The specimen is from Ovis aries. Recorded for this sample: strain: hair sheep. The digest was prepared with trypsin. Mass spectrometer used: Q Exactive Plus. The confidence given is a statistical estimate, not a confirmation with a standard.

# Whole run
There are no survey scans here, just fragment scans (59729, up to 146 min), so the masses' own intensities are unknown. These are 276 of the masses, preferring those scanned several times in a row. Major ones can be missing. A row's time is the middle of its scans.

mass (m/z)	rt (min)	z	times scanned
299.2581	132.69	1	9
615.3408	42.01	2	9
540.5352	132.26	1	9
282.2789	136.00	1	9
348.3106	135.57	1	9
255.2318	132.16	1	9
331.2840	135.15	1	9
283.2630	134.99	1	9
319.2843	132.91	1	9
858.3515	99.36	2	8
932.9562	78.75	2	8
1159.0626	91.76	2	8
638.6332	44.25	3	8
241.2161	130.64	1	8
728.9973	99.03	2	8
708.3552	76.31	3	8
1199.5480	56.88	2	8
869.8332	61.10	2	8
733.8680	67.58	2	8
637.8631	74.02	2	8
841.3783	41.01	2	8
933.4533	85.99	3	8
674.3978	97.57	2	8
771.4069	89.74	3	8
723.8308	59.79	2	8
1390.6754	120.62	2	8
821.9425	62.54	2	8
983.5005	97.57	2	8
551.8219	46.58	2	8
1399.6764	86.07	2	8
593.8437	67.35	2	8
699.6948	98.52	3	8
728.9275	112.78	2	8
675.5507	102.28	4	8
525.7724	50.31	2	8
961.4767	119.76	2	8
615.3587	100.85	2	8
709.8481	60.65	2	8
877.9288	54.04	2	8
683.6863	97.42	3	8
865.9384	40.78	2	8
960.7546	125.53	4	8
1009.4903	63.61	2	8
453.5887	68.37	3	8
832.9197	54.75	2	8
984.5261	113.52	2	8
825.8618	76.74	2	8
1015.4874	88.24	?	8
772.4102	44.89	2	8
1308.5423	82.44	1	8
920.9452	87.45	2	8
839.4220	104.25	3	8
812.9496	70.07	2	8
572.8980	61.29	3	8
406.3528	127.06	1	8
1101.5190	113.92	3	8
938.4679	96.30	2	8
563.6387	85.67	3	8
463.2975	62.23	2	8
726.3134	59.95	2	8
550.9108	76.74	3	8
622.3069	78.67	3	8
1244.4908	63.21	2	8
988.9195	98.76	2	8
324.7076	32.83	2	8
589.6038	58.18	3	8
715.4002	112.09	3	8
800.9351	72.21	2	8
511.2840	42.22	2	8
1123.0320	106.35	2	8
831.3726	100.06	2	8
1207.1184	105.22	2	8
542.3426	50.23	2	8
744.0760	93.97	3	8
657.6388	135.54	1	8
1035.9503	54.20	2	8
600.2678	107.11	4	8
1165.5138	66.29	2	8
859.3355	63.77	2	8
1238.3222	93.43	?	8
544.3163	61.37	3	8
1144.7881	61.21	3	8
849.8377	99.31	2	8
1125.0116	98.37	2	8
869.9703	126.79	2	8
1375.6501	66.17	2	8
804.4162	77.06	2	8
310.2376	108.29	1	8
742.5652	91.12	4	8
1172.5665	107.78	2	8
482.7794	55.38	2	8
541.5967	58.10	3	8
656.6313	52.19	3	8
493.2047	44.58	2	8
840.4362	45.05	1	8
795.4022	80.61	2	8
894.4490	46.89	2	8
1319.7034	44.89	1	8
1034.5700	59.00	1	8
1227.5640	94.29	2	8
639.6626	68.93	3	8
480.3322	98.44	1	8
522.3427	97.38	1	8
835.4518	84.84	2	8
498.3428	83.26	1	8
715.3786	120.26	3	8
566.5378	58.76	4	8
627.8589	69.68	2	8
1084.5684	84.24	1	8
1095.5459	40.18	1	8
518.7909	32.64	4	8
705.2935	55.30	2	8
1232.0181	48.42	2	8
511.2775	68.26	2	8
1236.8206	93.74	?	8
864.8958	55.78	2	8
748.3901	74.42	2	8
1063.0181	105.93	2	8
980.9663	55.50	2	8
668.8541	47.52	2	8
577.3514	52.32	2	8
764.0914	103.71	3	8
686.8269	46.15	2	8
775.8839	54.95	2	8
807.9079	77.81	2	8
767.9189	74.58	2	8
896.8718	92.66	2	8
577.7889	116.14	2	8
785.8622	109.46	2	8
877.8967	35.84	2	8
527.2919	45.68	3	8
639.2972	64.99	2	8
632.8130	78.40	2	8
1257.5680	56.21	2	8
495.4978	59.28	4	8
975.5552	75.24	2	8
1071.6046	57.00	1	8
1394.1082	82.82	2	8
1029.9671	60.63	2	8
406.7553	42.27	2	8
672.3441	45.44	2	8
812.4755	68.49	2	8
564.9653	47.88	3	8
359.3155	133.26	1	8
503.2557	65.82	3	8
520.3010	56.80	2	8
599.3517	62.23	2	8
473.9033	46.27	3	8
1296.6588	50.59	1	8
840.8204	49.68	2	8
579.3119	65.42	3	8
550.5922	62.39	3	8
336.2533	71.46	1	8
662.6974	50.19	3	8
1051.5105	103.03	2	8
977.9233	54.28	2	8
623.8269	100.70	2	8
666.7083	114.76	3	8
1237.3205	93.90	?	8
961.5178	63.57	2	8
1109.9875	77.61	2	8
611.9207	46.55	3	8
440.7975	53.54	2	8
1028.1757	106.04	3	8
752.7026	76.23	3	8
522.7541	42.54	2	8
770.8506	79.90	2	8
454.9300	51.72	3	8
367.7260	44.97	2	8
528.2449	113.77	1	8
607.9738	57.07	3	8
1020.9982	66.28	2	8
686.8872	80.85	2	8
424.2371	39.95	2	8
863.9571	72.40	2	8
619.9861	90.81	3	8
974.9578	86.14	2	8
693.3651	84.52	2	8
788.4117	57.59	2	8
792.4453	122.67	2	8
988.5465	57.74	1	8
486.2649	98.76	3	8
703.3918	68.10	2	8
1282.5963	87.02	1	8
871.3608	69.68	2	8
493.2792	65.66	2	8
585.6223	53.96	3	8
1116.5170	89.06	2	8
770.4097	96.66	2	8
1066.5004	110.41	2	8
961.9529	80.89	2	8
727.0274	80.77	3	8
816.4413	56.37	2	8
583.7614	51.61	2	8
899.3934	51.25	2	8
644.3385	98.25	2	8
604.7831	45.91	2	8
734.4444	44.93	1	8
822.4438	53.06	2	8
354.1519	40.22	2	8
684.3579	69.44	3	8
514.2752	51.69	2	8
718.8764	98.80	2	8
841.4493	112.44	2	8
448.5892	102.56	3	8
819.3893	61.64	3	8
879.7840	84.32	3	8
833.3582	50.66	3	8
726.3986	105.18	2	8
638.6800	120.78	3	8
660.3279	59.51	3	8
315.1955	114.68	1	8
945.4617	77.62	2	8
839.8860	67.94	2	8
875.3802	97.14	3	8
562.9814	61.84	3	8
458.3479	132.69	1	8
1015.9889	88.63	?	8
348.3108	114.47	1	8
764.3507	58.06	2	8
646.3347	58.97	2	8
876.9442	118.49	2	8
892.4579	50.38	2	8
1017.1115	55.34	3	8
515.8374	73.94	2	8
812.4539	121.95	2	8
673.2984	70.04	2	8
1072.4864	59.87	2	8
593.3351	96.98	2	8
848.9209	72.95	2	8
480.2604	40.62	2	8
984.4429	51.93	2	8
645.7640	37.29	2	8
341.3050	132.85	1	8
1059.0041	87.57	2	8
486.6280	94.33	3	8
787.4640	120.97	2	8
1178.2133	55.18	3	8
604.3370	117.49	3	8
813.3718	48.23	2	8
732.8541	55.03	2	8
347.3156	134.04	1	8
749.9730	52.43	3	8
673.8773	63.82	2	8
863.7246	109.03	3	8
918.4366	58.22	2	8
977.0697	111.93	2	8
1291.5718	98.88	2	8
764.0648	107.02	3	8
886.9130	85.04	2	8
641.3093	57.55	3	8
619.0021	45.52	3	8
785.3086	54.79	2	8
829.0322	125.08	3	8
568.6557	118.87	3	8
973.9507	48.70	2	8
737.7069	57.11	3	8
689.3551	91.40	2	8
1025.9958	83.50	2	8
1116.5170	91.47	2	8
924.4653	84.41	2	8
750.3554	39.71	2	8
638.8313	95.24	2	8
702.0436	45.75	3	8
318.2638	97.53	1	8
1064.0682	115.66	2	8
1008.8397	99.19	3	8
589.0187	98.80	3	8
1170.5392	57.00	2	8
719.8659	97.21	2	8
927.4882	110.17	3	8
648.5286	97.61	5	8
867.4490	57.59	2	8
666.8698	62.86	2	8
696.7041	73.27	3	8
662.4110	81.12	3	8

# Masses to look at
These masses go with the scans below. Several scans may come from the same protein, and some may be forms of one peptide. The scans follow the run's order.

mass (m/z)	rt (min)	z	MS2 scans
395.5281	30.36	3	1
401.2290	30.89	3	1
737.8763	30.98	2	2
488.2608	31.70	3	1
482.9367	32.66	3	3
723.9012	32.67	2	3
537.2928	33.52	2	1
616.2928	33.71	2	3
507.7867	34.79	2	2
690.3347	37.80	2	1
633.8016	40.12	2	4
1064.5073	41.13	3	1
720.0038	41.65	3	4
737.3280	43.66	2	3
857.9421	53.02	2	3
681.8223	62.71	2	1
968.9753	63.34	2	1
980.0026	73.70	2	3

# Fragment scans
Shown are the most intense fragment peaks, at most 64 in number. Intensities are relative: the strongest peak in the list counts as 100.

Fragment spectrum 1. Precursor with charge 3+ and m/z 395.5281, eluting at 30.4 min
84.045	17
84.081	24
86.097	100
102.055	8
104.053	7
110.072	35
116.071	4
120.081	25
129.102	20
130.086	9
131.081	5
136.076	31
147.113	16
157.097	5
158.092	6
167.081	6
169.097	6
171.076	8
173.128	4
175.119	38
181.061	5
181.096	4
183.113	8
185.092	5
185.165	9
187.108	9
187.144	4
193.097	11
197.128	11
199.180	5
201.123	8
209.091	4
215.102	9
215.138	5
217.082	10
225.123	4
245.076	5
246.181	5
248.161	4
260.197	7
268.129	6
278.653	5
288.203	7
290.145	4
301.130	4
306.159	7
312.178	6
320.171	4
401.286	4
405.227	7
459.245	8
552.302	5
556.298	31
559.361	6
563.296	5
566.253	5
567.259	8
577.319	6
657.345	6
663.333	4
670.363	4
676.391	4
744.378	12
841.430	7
Annotated peaks:
- immonium E-18, 84.045
- immonium E, 102.055
- immonium H, 110.072
- immonium F, 120.081
- y1-17, 158.092
- y1, 175.119
- a2, 187.108
- b2, 215.102
- y4^2, 278.653
- y2, 312.178
- y5-18^2, 320.171
- y3, 459.245
- y4, 556.298
- y5, 657.345
- y6, 744.378
- y7, 841.430
Possible sequences:
  VDEPSTPFHR - 99%
From: Arf-GAP with coiled-coil, ANK repeat and PH domain-containing protein (JEQ12_003102, A0A836CY73)

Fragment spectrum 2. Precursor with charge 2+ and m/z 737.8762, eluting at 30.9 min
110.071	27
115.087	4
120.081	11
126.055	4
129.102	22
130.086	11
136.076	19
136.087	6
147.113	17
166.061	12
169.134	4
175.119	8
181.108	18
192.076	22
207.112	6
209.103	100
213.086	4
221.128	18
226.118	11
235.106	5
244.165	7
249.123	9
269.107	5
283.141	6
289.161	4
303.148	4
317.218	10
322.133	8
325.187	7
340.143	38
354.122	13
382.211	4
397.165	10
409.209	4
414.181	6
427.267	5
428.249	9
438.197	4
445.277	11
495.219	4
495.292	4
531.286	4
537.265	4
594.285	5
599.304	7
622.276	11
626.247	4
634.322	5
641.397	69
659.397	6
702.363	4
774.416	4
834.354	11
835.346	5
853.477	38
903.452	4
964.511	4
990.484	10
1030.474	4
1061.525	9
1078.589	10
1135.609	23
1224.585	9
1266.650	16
Annotated peaks:
- immonium H, 110.071
- y1-18, 129.102
- y1-17, 130.086
- y1, 147.113
- a2, 181.108
- b2, 209.103
- PD internal, 213.086
- PQ internal, 226.118
- HM internal, 269.107
- GPQ internal, 283.141
- y3, 317.218
- b3-18, 322.133
- PVQ internal, 325.187
- b3, 340.143
- PVQG internal, 382.211
- b4, 397.165
- PDPV internal, 409.209
- MGPQ internal, 414.181
- y4-18, 427.267
- y4-17, 428.249
- PQPD internal, 438.197
- y4, 445.277
- PVQGL internal, 495.292
- y10-17^2, 531.286
- PDPVQ internal, 537.265
- a6, 594.285
- b6, 622.276
- PQPDPV internal, 634.322
- y6, 641.397
- y13^2, 702.363
- b8, 834.354
- y8, 853.477
- y9-17, 964.511
- b10, 1030.474
- y10, 1078.589
- y11, 1135.609
- y12, 1266.650
Possible sequences:
  AHMGPQPDPVQGLK - 99%
From: Uncharacterized protein (JEQ12_012671, A0A6P3EEA7)

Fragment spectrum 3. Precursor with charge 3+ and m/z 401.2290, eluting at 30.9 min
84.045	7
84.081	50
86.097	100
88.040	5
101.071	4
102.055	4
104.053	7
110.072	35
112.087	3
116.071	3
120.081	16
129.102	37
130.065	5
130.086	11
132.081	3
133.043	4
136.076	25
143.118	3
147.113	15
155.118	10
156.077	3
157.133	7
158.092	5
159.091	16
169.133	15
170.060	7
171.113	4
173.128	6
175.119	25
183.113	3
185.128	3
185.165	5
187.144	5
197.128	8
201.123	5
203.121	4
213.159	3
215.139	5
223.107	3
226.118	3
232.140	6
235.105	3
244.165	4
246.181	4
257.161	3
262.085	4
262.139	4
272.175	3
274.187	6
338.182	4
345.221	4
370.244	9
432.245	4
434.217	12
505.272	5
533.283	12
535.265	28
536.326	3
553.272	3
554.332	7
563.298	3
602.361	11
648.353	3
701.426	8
Annotated peaks:
- immonium K-17, 84.081
- immonium L/I, 86.097
- immonium R-17, 112.087
- immonium C(cam), 133.043
- y1-17, 158.092
- y1, 175.119
- GAP internal, 226.118
- y2-17, 257.161
- y2, 274.187
- b4, 370.244
- y3, 434.217
- y4, 535.265
- b6, 554.332
- y5, 648.353
Possible sequences:
  KLGAPSITC(cam)VR - 99%
From: Lactotransferrin (JEQ12_008530, A0A836CWA4)

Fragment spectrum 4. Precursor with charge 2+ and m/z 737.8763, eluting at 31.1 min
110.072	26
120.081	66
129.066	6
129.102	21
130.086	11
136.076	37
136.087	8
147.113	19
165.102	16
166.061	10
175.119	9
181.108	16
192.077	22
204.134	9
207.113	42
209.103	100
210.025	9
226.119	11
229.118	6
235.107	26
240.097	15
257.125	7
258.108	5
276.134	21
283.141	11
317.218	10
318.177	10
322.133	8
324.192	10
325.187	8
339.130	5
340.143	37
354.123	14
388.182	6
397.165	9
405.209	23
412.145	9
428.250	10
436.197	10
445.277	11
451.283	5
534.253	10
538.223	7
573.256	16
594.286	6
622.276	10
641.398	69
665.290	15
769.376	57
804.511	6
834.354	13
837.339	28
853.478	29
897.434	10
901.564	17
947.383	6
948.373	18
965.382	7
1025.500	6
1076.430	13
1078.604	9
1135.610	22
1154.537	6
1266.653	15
Same precursor as scan 2 and at about the same time. Recurring here: that scan's b8, y1, y3, y4, y6, y8, y11 and y12.
Annotated peaks:
- immonium H, 110.072
- y1-18, 129.102
- y1-17, 130.086
- y1, 147.113
- a2, 181.108
- b2, 209.103
- GPQ internal, 283.141
- y3, 317.218
- b3-18, 322.133
- PVQ internal, 325.187
- b3, 340.143
- b4, 397.165
- y4-17, 428.250
- y4, 445.277
- PDPVQG internal, 594.286
- b6, 622.276
- y6, 641.398
- b8, 834.354
- y8, 853.478
- y11, 1135.610
- y12, 1266.653
Possible sequences:
  AHMGPQPDPVQGLK - 99%
From: Uncharacterized protein (JEQ12_012671, A0A6P3EEA7)

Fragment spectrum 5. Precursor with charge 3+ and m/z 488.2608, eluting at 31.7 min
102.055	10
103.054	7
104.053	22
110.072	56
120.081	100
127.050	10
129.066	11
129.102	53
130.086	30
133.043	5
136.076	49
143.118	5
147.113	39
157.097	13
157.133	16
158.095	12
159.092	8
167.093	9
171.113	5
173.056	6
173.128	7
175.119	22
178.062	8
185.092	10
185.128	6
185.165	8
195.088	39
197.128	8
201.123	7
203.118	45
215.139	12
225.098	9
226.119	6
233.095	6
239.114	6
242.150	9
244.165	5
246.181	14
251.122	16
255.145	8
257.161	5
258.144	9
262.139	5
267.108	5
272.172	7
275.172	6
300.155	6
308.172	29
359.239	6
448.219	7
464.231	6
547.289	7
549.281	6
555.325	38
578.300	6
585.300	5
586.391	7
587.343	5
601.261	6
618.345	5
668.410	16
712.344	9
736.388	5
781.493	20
Annotated peaks:
- immonium H, 110.072
- y1-18, 129.102
- y1-17, 130.086
- immonium Y, 136.076
- y1, 147.113
- a2, 157.097
- y3^2, 173.128
- b2, 185.092
- AVA internal, 242.150
- y2, 246.181
- y6, 586.391
Possible sequences:
  SPQTHYYAVAVVK - 90%
From: Lactotransferrin (JEQ12_008530, A0A836CWA4)

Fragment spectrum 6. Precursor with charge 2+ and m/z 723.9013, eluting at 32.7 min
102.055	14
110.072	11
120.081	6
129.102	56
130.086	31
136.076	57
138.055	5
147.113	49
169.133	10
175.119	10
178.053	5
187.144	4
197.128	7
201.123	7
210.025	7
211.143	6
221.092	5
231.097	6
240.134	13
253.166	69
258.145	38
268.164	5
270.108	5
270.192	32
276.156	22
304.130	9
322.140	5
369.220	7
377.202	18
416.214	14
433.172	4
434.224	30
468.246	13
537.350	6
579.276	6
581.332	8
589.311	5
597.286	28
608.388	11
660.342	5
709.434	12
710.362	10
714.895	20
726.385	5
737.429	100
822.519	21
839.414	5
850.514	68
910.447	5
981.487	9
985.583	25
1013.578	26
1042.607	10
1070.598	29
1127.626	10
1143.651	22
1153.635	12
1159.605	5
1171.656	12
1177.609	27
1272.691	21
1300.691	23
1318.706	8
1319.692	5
Annotated peaks:
- immonium E, 102.055
- y1-18, 129.102
- y1-17, 130.086
- immonium Y, 136.076
- y1, 147.113
- PV-28 internal, 169.133
- PV internal, 197.128
- YG internal, 221.092
- TE internal, 231.097
- b2-17, 253.166
- y2-18, 258.145
- PVA internal, 268.164
- b2, 270.192
- y2, 276.156
- YGT-18 internal, 304.130
- YGT internal, 322.140
- b7^2, 369.220
- y3, 377.202
- y4-18, 416.214
- y4, 434.224
- PVAAE internal, 468.246
- b5, 537.350
- y5-18, 579.276
- PVAAEI internal, 581.332
- y11^2, 589.311
- y5, 597.286
- b6, 608.388
- a7, 709.434
- precursor-18^2, 714.895
- b7, 737.429
- a8, 822.519
- y7, 839.414
- b8, 850.514
- y8, 910.447
- y9, 981.487
- a9, 985.583
- b9, 1013.578
- a10, 1042.607
- b10, 1070.598
- a11, 1143.651
- b11-18, 1153.635
- y11-18, 1159.605
- b11, 1171.656
- y11, 1177.609
- a12, 1272.691
- b12, 1300.691
Possible sequences:
  LRPVAAEIYGTEK - 99%
From: Lactotransferrin (JEQ12_008530, A0A836CWA4)

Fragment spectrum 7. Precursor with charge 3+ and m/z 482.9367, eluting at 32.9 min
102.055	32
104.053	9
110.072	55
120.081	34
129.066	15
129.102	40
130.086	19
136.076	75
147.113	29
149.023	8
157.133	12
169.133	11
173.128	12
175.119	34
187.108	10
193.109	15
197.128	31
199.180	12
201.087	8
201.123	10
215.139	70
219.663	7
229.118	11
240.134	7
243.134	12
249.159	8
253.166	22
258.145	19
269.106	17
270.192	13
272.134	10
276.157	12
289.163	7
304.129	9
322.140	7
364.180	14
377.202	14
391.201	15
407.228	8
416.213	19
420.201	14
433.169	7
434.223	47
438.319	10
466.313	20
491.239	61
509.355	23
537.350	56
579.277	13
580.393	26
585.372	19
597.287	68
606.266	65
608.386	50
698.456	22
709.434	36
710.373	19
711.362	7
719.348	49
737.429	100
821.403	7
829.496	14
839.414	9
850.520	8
Same neutral mass as scan 6, in a different charge state and at about the same time. Shared peaks include scan 6's b7, b8, y1, y2, y3, y4, y5 and y7.
Annotated peaks:
- immonium E, 102.055
- y1-18, 129.102
- y1-17, 130.086
- immonium Y, 136.076
- y1, 147.113
- PV-28 internal, 169.133
- b3-18^2, 175.119
- PV internal, 197.128
- AE internal, 201.087
- EI-28 internal, 215.139
- EI internal, 243.134
- b2-17, 253.166
- y2-18, 258.145
- b2, 270.192
- y2, 276.157
- YGT-18 internal, 304.129
- YGT internal, 322.140
- y3, 377.202
- y4-18, 416.213
- y4, 434.223
- a4, 438.319
- b4, 466.313
- a5, 509.355
- b5, 537.350
- y5-18, 579.277
- a6, 580.393
- y5, 597.287
- b6, 608.386
- a7, 709.434
- y6, 710.373
- b7, 737.429
- y7-18, 821.403
- y7, 839.414
- b8, 850.520
Possible sequences:
  LRPVAAEIYGTEK - 99%
From: Lactotransferrin (JEQ12_008530, A0A836CWA4)

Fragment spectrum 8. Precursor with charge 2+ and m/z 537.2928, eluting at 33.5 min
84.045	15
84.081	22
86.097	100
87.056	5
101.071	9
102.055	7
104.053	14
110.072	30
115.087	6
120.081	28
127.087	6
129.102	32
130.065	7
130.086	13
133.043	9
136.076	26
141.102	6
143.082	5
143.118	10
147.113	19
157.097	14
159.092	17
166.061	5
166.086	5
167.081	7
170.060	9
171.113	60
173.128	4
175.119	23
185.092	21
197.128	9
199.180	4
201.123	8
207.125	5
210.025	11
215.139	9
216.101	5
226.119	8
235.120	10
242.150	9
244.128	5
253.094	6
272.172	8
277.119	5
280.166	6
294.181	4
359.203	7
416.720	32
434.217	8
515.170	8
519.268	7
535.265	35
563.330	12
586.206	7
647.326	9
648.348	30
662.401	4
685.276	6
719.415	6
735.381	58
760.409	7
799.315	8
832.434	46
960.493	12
Compared with scan 3, this peptide measures about 128.09 Da lighter. The peaks in common include scan 3's y1, y3, y4 and y5. Shifted by that mass: that scan's b4 to 242.150 (b3 here).
Annotated peaks:
- immonium L/I, 86.097
- immonium C(cam), 133.043
- a2, 143.118
- PS-28 internal, 157.097
- PS-18 internal, 167.081
- b2, 171.113
- SI-28 internal, 173.128
- y1, 175.119
- PS internal, 185.092
- IT-18 internal, 197.128
- SI internal, 201.123
- IT internal, 215.139
- GAP internal, 226.119
- b3, 242.150
- y7^2, 416.720
- y3, 434.217
- y4, 535.265
- y5, 648.348
- y6, 735.381
- y7, 832.434
- y9, 960.493
Possible sequences:
  LGAPSITC(cam)VR - 99%
From: Lactotransferrin (JEQ12_008530, A0A836CWA4)

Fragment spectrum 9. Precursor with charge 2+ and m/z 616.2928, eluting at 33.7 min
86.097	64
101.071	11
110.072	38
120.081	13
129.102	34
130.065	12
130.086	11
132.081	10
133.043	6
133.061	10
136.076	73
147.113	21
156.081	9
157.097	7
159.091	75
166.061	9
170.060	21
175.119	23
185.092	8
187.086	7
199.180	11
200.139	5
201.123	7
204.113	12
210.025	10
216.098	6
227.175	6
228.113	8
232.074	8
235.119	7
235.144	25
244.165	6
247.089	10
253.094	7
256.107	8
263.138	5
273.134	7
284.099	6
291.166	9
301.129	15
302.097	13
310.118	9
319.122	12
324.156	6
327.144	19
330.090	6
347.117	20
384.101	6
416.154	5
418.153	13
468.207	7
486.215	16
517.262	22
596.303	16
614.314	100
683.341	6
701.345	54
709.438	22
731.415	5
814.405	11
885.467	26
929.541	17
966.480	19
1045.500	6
Annotated peaks:
- immonium L/I, 86.097
- y1-18, 129.102
- y1-17, 130.086
- immonium C(cam), 133.043
- y1, 147.113
- SP-28 internal, 157.097
- immonium W, 159.091
- SP internal, 185.092
- IS internal, 201.123
- C(cam)A internal, 232.074
- y3, 291.166
- a2, 319.122
- PPE internal, 324.156
- b2, 347.117
- b3, 418.153
- PPEGS internal, 468.207
- y5, 517.262
- y6-18, 596.303
- y6, 614.314
- y7-18, 683.341
- y7, 701.345
- y9, 885.467
- y10, 1045.500
Possible sequences:
  WC(cam)AISPPEGSK - 99%
From: Lactotransferrin (JEQ12_008530, A0A836CWA4)

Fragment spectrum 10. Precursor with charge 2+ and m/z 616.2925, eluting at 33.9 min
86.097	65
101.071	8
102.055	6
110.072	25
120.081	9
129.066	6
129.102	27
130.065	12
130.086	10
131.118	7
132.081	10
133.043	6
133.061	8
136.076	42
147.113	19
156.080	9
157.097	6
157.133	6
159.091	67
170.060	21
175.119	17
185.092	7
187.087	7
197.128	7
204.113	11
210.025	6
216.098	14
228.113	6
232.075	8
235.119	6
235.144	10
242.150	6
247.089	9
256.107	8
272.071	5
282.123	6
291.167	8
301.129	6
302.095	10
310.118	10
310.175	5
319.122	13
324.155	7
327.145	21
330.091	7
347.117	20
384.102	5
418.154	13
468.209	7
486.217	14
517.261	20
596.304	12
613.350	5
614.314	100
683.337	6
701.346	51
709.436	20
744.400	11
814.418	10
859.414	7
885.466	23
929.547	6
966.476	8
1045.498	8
Same precursor as scan 9 and at about the same time. The peaks in common include that scan's b3, y1, y3, y5, y6, y7, y9 and y10.
Annotated peaks:
- immonium L/I, 86.097
- immonium E, 102.055
- y1-18, 129.102
- y1-17, 130.086
- immonium C(cam), 133.043
- y1, 147.113
- SP-28 internal, 157.097
- immonium W, 159.091
- SP internal, 185.092
- C(cam)A internal, 232.075
- y3, 291.167
- a2, 319.122
- PPE internal, 324.155
- b2, 347.117
- b3, 418.154
- PPEGS internal, 468.209
- y5, 517.261
- y6-18, 596.304
- y6, 614.314
- y7-18, 683.337
- y7, 701.346
- y9, 885.466
- y10, 1045.498
Possible sequences:
  WC(cam)AISPPEGSK - 99%
From: Lactotransferrin (JEQ12_008530, A0A836CWA4)

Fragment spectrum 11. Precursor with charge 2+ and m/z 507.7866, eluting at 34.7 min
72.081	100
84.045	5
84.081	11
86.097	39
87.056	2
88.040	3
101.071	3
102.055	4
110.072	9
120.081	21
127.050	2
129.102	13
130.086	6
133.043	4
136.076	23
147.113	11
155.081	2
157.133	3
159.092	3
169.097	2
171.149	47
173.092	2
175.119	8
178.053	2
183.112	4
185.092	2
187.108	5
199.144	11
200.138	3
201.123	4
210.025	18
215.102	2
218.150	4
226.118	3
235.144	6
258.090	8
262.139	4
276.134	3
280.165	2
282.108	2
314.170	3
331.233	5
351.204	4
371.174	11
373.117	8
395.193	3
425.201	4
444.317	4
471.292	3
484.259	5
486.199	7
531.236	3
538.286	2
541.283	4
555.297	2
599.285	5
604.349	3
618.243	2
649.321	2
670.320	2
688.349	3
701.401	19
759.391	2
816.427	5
Annotated peaks:
- immonium V, 72.081
- immonium K-17, 84.081
- immonium L/I, 86.097
- immonium D, 88.040
- y1-18, 129.102
- y1-17, 130.086
- immonium C(cam), 133.043
- y1, 147.113
- a2, 171.149
- VD-28 internal, 187.108
- b2, 199.144
- y2-18, 200.138
- y2-17, 201.123
- VD internal, 215.102
- y2, 218.150
- PC(cam) internal, 258.090
- b3, 314.170
- y3, 331.233
- y6^2, 351.204
- PC(cam)L internal, 371.174
- DPC(cam) internal, 373.117
- y4, 444.317
- PC(cam)LL internal, 484.259
- DPC(cam)L internal, 486.199
- PC(cam)LLA internal, 555.297
- y5, 604.349
- y6, 701.401
- y7, 816.427
Possible sequences:
  VVDPC(cam)LLAK - 99%
From: Uncharacterized protein (JEQ12_012671, A0A6P3EEA7)

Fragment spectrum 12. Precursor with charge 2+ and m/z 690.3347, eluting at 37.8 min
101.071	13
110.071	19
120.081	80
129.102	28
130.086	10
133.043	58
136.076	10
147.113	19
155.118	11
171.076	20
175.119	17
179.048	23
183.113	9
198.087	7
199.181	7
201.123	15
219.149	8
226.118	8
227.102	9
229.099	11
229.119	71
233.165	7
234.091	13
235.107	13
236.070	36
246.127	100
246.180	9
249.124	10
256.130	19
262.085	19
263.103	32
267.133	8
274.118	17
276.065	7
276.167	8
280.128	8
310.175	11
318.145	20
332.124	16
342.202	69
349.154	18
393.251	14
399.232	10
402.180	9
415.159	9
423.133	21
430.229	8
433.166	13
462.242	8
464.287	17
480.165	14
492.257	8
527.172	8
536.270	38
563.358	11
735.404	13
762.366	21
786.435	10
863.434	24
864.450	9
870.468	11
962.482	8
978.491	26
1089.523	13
Annotated peaks:
- immonium Q, 101.071
- immonium F, 120.081
- y1-18, 129.102
- y1-17, 130.086
- a1, 133.043
- y1, 147.113
- a2, 246.127
- y2, 246.180
- b2, 274.118
- y3, 393.251
- b3, 402.180
- y4, 464.287
- y5, 563.358
- y7, 735.404
- y10, 978.491
- y11-17, 1089.523
Possible sequences:
  C(cam)LQDGAGDVAFVK - 99%
From: Lactotransferrin (JEQ12_008530, A0A836CWA4)

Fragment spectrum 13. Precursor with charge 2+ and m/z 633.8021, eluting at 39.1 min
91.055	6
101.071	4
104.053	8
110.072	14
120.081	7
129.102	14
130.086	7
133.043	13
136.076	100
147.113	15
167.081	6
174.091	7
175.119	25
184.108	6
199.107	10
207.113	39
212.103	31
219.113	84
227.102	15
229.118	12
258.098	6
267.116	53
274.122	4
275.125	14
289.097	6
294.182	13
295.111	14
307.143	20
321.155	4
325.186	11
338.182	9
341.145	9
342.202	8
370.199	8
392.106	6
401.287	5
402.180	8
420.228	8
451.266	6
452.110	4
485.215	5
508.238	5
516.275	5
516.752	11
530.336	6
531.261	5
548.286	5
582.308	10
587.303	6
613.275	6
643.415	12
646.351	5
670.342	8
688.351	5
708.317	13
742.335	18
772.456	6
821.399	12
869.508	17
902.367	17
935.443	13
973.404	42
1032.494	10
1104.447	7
Annotated peaks:
- immonium Q, 101.071
- y1-18, 129.102
- y1-17, 130.086
- immonium C(cam), 133.043
- immonium Y, 136.076
- y1, 147.113
- a2, 207.113
- y2, 307.143
- PNL internal, 325.186
- LC(cam)Q internal, 402.180
- y3, 420.228
- PNLC(cam) internal, 485.215
- y8-17^2, 508.238
- y8^2, 516.752
- y4-17, 531.261
- y4, 548.286
- PNLC(cam)Q internal, 613.275
- y5, 708.317
- y6, 821.399
- y7, 935.443
- y8, 1032.494
Possible sequences:
  AYPNLC(cam)QLC(cam)K - 99%
From: Lactotransferrin (JEQ12_008530, A0A836CWA4)
Probable second peptide in the scan: HHLGAATPENPEIELLR/3 at m/z 633.00, with y1 175.119, b2 275.125, y3 401.287, b6 587.303, y5 643.415, b7 688.351, y6 772.456, y7 869.508

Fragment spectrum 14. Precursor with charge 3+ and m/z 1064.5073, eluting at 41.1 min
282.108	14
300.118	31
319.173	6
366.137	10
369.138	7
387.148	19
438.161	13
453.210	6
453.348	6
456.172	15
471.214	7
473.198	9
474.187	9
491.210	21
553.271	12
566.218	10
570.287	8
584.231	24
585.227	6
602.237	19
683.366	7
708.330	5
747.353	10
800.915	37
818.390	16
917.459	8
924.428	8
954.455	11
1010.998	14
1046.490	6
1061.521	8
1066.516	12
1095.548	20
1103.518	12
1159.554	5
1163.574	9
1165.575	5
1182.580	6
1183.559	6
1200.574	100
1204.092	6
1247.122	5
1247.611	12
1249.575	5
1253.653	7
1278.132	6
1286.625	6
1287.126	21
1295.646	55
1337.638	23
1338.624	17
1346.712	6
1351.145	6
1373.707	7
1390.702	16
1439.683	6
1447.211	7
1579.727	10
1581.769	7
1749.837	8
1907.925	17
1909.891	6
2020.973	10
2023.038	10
Annotated peaks:
- b3-18, 282.108
- b3, 300.118
- y3, 319.173
- b4-18, 369.138
- b4, 387.148
- b5-18, 456.172
- b5, 474.187
- y5, 553.271
- b6-18, 584.231
- b6, 602.237
- y7, 747.353
- y8, 818.390
- y9, 917.459
- y19^2, 954.455
- y20^2, 1010.998
- y10, 1046.490
- y11, 1103.518
- y12-18, 1182.580
- y12-17, 1183.559
- y12, 1200.574
- y26^2, 1247.122
- y27-18^2, 1286.625
- y27-17^2, 1287.126
- y27^2, 1295.646
- y13, 1337.638
- y28-17^2, 1351.145
- y15, 1579.727
- y17, 1749.837
- y19, 1907.925
- y20, 2020.973
Possible sequences:
  SPDSSQPSGGTAVLGTGLNQHPGEVAGHSFGSR - 99%
From: Arf-GAP with coiled-coil, ANK repeat and PH domain-containing protein (JEQ12_003102, A0A836CY73)

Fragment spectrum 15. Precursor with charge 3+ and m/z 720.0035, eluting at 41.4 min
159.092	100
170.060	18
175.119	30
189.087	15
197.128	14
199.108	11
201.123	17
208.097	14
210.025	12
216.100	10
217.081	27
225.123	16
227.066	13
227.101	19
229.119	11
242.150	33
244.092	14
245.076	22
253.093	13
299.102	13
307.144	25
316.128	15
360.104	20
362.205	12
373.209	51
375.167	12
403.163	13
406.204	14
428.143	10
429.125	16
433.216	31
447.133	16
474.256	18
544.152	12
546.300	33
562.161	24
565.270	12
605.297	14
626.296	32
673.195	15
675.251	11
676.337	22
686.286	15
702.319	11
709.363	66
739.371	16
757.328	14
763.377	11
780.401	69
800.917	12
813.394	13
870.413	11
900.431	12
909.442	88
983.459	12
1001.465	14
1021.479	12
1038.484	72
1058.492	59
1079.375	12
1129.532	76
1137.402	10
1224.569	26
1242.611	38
Annotated peaks:
- b2-17, 225.123
- y4-17^2, 229.119
- b2, 242.150
- DED internal, 360.104
- y3, 373.209
- DSDE internal, 447.133
- y4, 474.256
- y11^2, 565.270
- y5, 605.297
- y6, 676.337
- y7, 813.394
- y8, 900.431
- y9-18, 983.459
- y9, 1001.465
- y10, 1058.492
- y11, 1129.532
- y12, 1242.611
Possible sequences:
  LQDSDEDLLAGTSHAMTPEK - 99%
From: Arf-GAP with coiled-coil, ANK repeat and PH domain-containing protein (JEQ12_003102, A0A836CY73)

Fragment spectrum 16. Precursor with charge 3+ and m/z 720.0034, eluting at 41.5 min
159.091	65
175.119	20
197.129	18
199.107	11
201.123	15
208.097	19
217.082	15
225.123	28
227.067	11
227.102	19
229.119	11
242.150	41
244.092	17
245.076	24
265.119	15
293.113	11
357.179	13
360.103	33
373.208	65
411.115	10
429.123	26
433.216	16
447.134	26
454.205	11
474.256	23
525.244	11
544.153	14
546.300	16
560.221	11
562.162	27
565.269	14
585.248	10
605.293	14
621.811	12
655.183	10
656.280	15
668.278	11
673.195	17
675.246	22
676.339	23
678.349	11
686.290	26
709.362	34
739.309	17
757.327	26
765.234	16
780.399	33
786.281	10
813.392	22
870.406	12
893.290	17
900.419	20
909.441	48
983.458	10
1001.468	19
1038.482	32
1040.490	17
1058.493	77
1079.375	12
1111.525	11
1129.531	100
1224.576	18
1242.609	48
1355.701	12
The same precursor as scan 15 and at about the same time. Shared peaks include that scan's y6, y7, y8, y9, y10, y11, y11^2 and y12.
Annotated peaks:
- TP internal, 199.107
- DE-28 internal, 217.082
- b2-17, 225.123
- DE-18 internal, 227.067
- PE internal, 227.102
- y4-17^2, 229.119
- b2, 242.150
- QD internal, 244.092
- DE internal, 245.076
- b3, 357.179
- DED internal, 360.103
- y3, 373.208
- DSDE internal, 447.134
- y4, 474.256
- y11^2, 565.269
- y5, 605.293
- y12^2, 621.811
- y6, 676.339
- y13^2, 678.349
- b7-17, 786.281
- y7, 813.392
- y8, 900.419
- y9-18, 983.458
- y9, 1001.468
- y10-18, 1040.490
- y10, 1058.493
- y11-18, 1111.525
- y11, 1129.531
- y12, 1242.609
- y13, 1355.701
Possible sequences:
  LQDSDEDLLAGTSHAMTPEK - 99%
From: Arf-GAP with coiled-coil, ANK repeat and PH domain-containing protein (JEQ12_003102, A0A836CY73)

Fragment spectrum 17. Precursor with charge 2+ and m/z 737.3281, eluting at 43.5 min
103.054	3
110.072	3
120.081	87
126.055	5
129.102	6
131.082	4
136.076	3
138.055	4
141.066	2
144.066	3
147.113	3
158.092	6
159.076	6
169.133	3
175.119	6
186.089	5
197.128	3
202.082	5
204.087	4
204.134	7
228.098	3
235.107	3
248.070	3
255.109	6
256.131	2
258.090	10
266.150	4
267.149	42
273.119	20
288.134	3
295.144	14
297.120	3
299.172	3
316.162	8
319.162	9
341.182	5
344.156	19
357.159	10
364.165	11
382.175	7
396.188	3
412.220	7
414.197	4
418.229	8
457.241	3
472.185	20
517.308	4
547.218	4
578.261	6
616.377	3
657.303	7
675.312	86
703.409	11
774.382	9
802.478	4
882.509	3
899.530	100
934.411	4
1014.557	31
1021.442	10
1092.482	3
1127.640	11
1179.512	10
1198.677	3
Annotated peaks:
- immonium F, 120.081
- y1-18, 129.102
- y1, 147.113
- VP-28 internal, 169.133
- VP internal, 197.128
- y2, 204.134
- FS internal, 235.107
- SC(cam) internal, 248.070
- PC(cam) internal, 258.090
- a2, 267.149
- b2, 295.144
- y3, 319.162
- C(cam)VP internal, 357.159
- b3-18, 364.165
- b3, 382.175
- y4, 418.229
- PC(cam)VD internal, 472.185
- y5, 578.261
- y6-18, 657.303
- y6, 675.312
- y7, 774.382
- y8, 934.411
- y9, 1021.442
- y10, 1092.482
- y11, 1179.512
Possible sequences:
  FFSASC(cam)VPC(cam)VDGK - 99%
From: Lactotransferrin (JEQ12_008530, A0A836CWA4)
Probable second peptide in the scan: ASNALDPVSVQLTR/2 at m/z 735.90, with b2 159.076, y1 175.119, b3 273.119, b4 344.156, b5 457.241, y4 517.308, y5 616.377, y6 703.409, y7 802.478, y8 899.530, y9 1014.557, y10 1127.640, y11 1198.677

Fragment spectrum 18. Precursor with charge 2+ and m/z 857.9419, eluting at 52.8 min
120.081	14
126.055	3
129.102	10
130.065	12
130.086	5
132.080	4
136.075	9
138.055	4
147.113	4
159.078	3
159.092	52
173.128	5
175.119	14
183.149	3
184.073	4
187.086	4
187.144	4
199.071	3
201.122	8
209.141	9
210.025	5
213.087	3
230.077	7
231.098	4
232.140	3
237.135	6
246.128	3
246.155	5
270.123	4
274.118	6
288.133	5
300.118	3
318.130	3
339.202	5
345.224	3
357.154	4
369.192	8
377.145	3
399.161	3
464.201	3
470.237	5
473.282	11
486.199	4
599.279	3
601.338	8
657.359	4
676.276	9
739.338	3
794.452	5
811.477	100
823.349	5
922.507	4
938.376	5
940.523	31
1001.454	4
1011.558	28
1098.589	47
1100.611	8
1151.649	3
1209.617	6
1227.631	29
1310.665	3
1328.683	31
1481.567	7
Annotated peaks:
- SA internal, 159.078
- immonium W, 159.092
- a2, 173.128
- y1, 175.119
- b2, 201.122
- TE-18 internal, 213.087
- TE internal, 231.098
- y2, 246.155
- WT-18 internal, 270.123
- SW internal, 274.118
- WT internal, 288.133
- TES-18 internal, 300.118
- TES internal, 318.130
- PLQ internal, 339.202
- y3, 345.224
- b3-18, 369.192
- b4-18, 470.237
- y5, 473.282
- b5-18, 599.279
- y6, 601.338
- y8-17, 794.452
- y8, 811.477
- y9-18, 922.507
- y9, 940.523
- b9, 1001.454
- y10, 1011.558
- y11, 1098.589
- y12-18, 1209.617
- y12, 1227.631
- y13-18, 1310.665
- y13, 1328.683
Possible sequences:
  LSWTESAEPLQGAVAR - 99%
From: Lactotransferrin (JEQ12_008530, A0A836CWA4)

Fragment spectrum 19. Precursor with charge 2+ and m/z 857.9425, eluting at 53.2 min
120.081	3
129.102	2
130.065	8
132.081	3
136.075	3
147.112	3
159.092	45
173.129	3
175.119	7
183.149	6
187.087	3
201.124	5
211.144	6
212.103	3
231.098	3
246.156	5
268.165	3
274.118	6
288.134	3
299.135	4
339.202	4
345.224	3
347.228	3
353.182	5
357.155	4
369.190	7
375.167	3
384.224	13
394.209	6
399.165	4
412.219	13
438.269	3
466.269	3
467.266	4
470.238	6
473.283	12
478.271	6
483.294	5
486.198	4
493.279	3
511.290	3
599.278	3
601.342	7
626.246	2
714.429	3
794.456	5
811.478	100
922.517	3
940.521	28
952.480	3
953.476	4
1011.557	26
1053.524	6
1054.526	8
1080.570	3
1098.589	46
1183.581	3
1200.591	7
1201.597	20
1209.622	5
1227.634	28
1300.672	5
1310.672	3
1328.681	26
Same precursor as scan 18 and at about the same time. Recurring here: scan 18's y5, y6, y8, y9, y10, y11, y12 and y13.
Annotated peaks:
- immonium W, 159.092
- a2, 173.129
- y1, 175.119
- PL-28 internal, 183.149
- b2, 201.124
- PL internal, 211.144
- TE internal, 231.098
- y2, 246.156
- SW internal, 274.118
- WT internal, 288.134
- PLQ internal, 339.202
- y3, 345.224
- SWT-18 internal, 357.155
- b3-18, 369.190
- SWT internal, 375.167
- b4-18, 470.238
- y5, 473.283
- b5-18, 599.278
- y6, 601.342
- y7, 714.429
- y8-17, 794.456
- y8, 811.478
- y9-18, 922.517
- y9, 940.521
- y10, 1011.557
- y11-18, 1080.570
- y11, 1098.589
- y12-18, 1209.622
- y12, 1227.634
- y13-18, 1310.672
- y13, 1328.681
Possible sequences:
  LSWTESAEPLQGAVAR - 99%
From: Lactotransferrin (JEQ12_008530, A0A836CWA4)

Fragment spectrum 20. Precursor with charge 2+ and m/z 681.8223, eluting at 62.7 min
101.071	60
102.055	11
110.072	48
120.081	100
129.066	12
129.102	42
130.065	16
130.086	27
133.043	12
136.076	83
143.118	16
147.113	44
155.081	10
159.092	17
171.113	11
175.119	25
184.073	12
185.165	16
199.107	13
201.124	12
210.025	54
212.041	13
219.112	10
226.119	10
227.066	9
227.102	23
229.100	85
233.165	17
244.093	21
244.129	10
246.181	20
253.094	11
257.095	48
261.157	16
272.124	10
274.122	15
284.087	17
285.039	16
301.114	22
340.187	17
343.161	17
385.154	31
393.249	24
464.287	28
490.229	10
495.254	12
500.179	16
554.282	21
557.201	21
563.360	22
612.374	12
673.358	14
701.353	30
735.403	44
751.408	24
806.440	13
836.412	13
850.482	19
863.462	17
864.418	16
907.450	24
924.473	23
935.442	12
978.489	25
Relative to scan 12, this peptide measures about 17.02 Da lighter. Recurring here: that scan's y1, y2, y3, y4, y5, y7 and y10. Shifted by that mass: scan 12's b2 to 257.095, b3 to 385.154.
Annotated peaks:
- immonium Q, 101.071
- immonium F, 120.081
- y1-18, 129.102
- y1-17, 130.086
- y1, 147.113
- a2, 229.100
- DGA internal, 244.093
- y2, 246.181
- b2, 257.095
- GDV internal, 272.124
- QDG internal, 301.114
- AGDV internal, 343.161
- b3, 385.154
- y3, 393.249
- y4, 464.287
- b4, 500.179
- b5, 557.201
- y5, 563.360
- y7, 735.403
- y8, 806.440
- y9, 863.462
- y10, 978.489
Possible sequences:
  C(pyrocam)LQDGAGDVAFVK - 75%
From: Lactotransferrin (JEQ12_008530, A0A836CWA4), if the peptide is right

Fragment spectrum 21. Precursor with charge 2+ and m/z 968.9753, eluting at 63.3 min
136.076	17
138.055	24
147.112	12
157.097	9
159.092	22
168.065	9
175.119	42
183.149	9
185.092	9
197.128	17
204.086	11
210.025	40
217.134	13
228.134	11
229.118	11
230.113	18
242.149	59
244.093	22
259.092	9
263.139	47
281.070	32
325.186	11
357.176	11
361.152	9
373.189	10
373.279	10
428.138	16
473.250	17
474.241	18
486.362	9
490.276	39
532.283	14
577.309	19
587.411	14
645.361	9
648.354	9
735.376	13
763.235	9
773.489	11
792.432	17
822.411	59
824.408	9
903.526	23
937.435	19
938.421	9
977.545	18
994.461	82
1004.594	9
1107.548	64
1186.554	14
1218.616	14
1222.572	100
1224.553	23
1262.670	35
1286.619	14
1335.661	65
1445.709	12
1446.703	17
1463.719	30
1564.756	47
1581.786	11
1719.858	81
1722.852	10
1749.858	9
Annotated peaks:
- SP-28 internal, 157.097
- y1, 175.119
- SP internal, 185.092
- ID internal, 229.118
- TQ internal, 230.113
- b3, 242.149
- QID internal, 357.176
- MTQ internal, 361.152
- b4, 373.189
- y4-17, 473.250
- b5, 474.241
- y4, 490.276
- y5, 577.309
- y6, 648.354
- y7, 735.376
- y8, 822.411
- y9, 937.435
- y10, 994.461
- y11, 1107.548
- y12, 1222.572
- y13, 1335.661
- y14-18, 1445.709
- y14-17, 1446.703
- y14, 1463.719
- y15, 1564.756
Possible sequences:
  GALMTQIDLGDSSASPAFR - 99%
From: Arf-GAP with coiled-coil, ANK repeat and PH domain-containing protein (JEQ12_003102, A0A836CY73)

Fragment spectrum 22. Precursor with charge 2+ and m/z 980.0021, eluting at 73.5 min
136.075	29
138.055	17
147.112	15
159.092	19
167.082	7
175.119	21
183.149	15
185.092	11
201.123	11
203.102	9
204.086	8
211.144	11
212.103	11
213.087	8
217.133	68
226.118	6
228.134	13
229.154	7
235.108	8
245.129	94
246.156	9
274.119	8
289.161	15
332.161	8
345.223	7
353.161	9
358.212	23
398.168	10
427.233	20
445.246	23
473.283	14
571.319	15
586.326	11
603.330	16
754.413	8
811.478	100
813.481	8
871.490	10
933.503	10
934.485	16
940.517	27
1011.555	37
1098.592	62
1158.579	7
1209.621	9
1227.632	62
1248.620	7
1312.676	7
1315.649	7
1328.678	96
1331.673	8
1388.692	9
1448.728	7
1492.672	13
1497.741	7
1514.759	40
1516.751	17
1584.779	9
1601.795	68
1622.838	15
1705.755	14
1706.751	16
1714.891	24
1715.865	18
Relative to scan 19, this peptide measures about 244.12 Da heavier. The peaks in common include that scan's y3, y5, y8, y9, y10, y11, y12 and y13. Shifted by that mass: that scan's b2 to 445.246 (b4 here).
Annotated peaks:
- immonium W, 159.092
- y1, 175.119
- PL-28 internal, 183.149
- LS internal, 201.123
- PL internal, 211.144
- a2, 217.133
- GAV internal, 228.134
- b2, 245.129
- y2, 246.156
- SW internal, 274.119
- y3, 345.223
- b3, 358.212
- b4-18, 427.233
- b4, 445.246
- y5, 473.283
- y8, 811.478
- y9, 940.517
- y10, 1011.555
- y11, 1098.592
- y12-18, 1209.621
- y12, 1227.632
- y13, 1328.678
- y14-17, 1497.741
- y14, 1514.759
- y15-17, 1584.779
- y15, 1601.795
- y16, 1714.891
Possible sequences:
  PFLSWTESAEPLQGAVAR - 99%
From: Lactotransferrin (JEQ12_008530, A0A836CWA4)

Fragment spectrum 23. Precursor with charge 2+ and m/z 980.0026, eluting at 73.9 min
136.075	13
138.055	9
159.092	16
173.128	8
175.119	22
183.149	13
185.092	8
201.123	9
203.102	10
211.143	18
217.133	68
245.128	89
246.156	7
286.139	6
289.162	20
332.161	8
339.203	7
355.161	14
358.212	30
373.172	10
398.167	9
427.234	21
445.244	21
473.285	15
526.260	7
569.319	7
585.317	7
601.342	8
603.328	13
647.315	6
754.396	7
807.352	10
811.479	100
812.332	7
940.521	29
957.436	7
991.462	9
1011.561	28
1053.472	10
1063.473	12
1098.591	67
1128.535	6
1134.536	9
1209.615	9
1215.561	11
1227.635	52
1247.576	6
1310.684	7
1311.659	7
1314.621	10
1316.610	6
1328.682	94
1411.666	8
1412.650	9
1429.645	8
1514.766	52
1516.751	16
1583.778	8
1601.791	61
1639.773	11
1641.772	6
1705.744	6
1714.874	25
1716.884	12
The same precursor as scan 22 and at about the same time. Shared peaks include that scan's y9, y10, y11, y12, y13, y14, y15 and y16.
Annotated peaks:
- immonium W, 159.092
- LS-28 internal, 173.128
- y1, 175.119
- PL-28 internal, 183.149
- LS internal, 201.123
- PL internal, 211.143
- a2, 217.133
- b2, 245.128
- y2, 246.156
- PLQ internal, 339.203
- b3, 358.212
- b4-18, 427.234
- b4, 445.244
- y5, 473.285
- y6, 601.342
- y8, 811.479
- y9, 940.521
- y10, 1011.561
- y11, 1098.591
- y12-18, 1209.615
- y12, 1227.635
- y13-17, 1311.659
- y13, 1328.682
- y14, 1514.766
- y15-18, 1583.778
- y15, 1601.791
- y16, 1714.874
Possible sequences:
  PFLSWTESAEPLQGAVAR - 99%
From: Lactotransferrin (JEQ12_008530, A0A836CWA4)

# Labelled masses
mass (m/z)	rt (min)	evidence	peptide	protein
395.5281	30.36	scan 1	VDEPSTPFHR	Arf-GAP with coiled-coil, ANK repeat and PH domain-containing protein (A0A836CY73)
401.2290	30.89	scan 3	KLGAPSITC(cam)VR	Lactotransferrin (A0A836CWA4)
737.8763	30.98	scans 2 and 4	AHMGPQPDPVQGLK	Uncharacterized protein (A0A6P3EEA7)
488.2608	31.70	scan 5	SPQTHYYAVAVVK	Lactotransferrin (A0A836CWA4)
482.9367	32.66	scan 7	LRPVAAEIYGTEK	Lactotransferrin (A0A836CWA4)
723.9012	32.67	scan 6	LRPVAAEIYGTEK	Lactotransferrin (A0A836CWA4)
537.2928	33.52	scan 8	LGAPSITC(cam)VR	Lactotransferrin (A0A836CWA4)
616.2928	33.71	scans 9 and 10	WC(cam)AISPPEGSK	Lactotransferrin (A0A836CWA4)
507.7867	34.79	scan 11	VVDPC(cam)LLAK	Uncharacterized protein (A0A6P3EEA7)
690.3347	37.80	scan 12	C(cam)LQDGAGDVAFVK	Lactotransferrin (A0A836CWA4)
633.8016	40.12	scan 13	AYPNLC(cam)QLC(cam)K	Lactotransferrin (A0A836CWA4)
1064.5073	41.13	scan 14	SPDSSQPSGGTAVLGTGLNQHPGEVAGHSFGSR	Arf-GAP with coiled-coil, ANK repeat and PH domain-containing protein (A0A836CY73)
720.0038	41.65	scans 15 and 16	LQDSDEDLLAGTSHAMTPEK	Arf-GAP with coiled-coil, ANK repeat and PH domain-containing protein (A0A836CY73)
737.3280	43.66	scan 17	FFSASC(cam)VPC(cam)VDGK	Lactotransferrin (A0A836CWA4)
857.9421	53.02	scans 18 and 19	LSWTESAEPLQGAVAR	Lactotransferrin (A0A836CWA4)
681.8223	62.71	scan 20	C(pyrocam)LQDGAGDVAFVK (uncertain)	Lactotransferrin (A0A836CWA4), if the peptide is right
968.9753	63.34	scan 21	GALMTQIDLGDSSASPAFR	Arf-GAP with coiled-coil, ANK repeat and PH domain-containing protein (A0A836CY73)
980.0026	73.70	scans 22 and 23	PFLSWTESAEPLQGAVAR	Lactotransferrin (A0A836CWA4)

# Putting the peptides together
- Scans 1, 14, 15, 16 and 21: 4 peptides of Arf-GAP with coiled-coil, ANK repeat and PH domain-containing protein (JEQ12_003102, A0A836CY73). These scans cover residues 18-50, 149-178 and 269-287 of its 1163 residues.
- Scans 2, 4 and 11: 2 peptides of Uncharacterized protein (JEQ12_012671, A0A6P3EEA7). These scans cover residues 73-81 and 184-197 of its 204 residues.
- Scans 3, 5, 6, 7, 8, 9, 10, 12, 13, 17, 18, 19, 22 and 23: 10 peptides of Lactotransferrin (JEQ12_008530, A0A836CWA4). These scans cover residues 27-37, 47-57, 93-118, 153-193 and 217-229 of its 708 residues. Scan 20 may belong here too.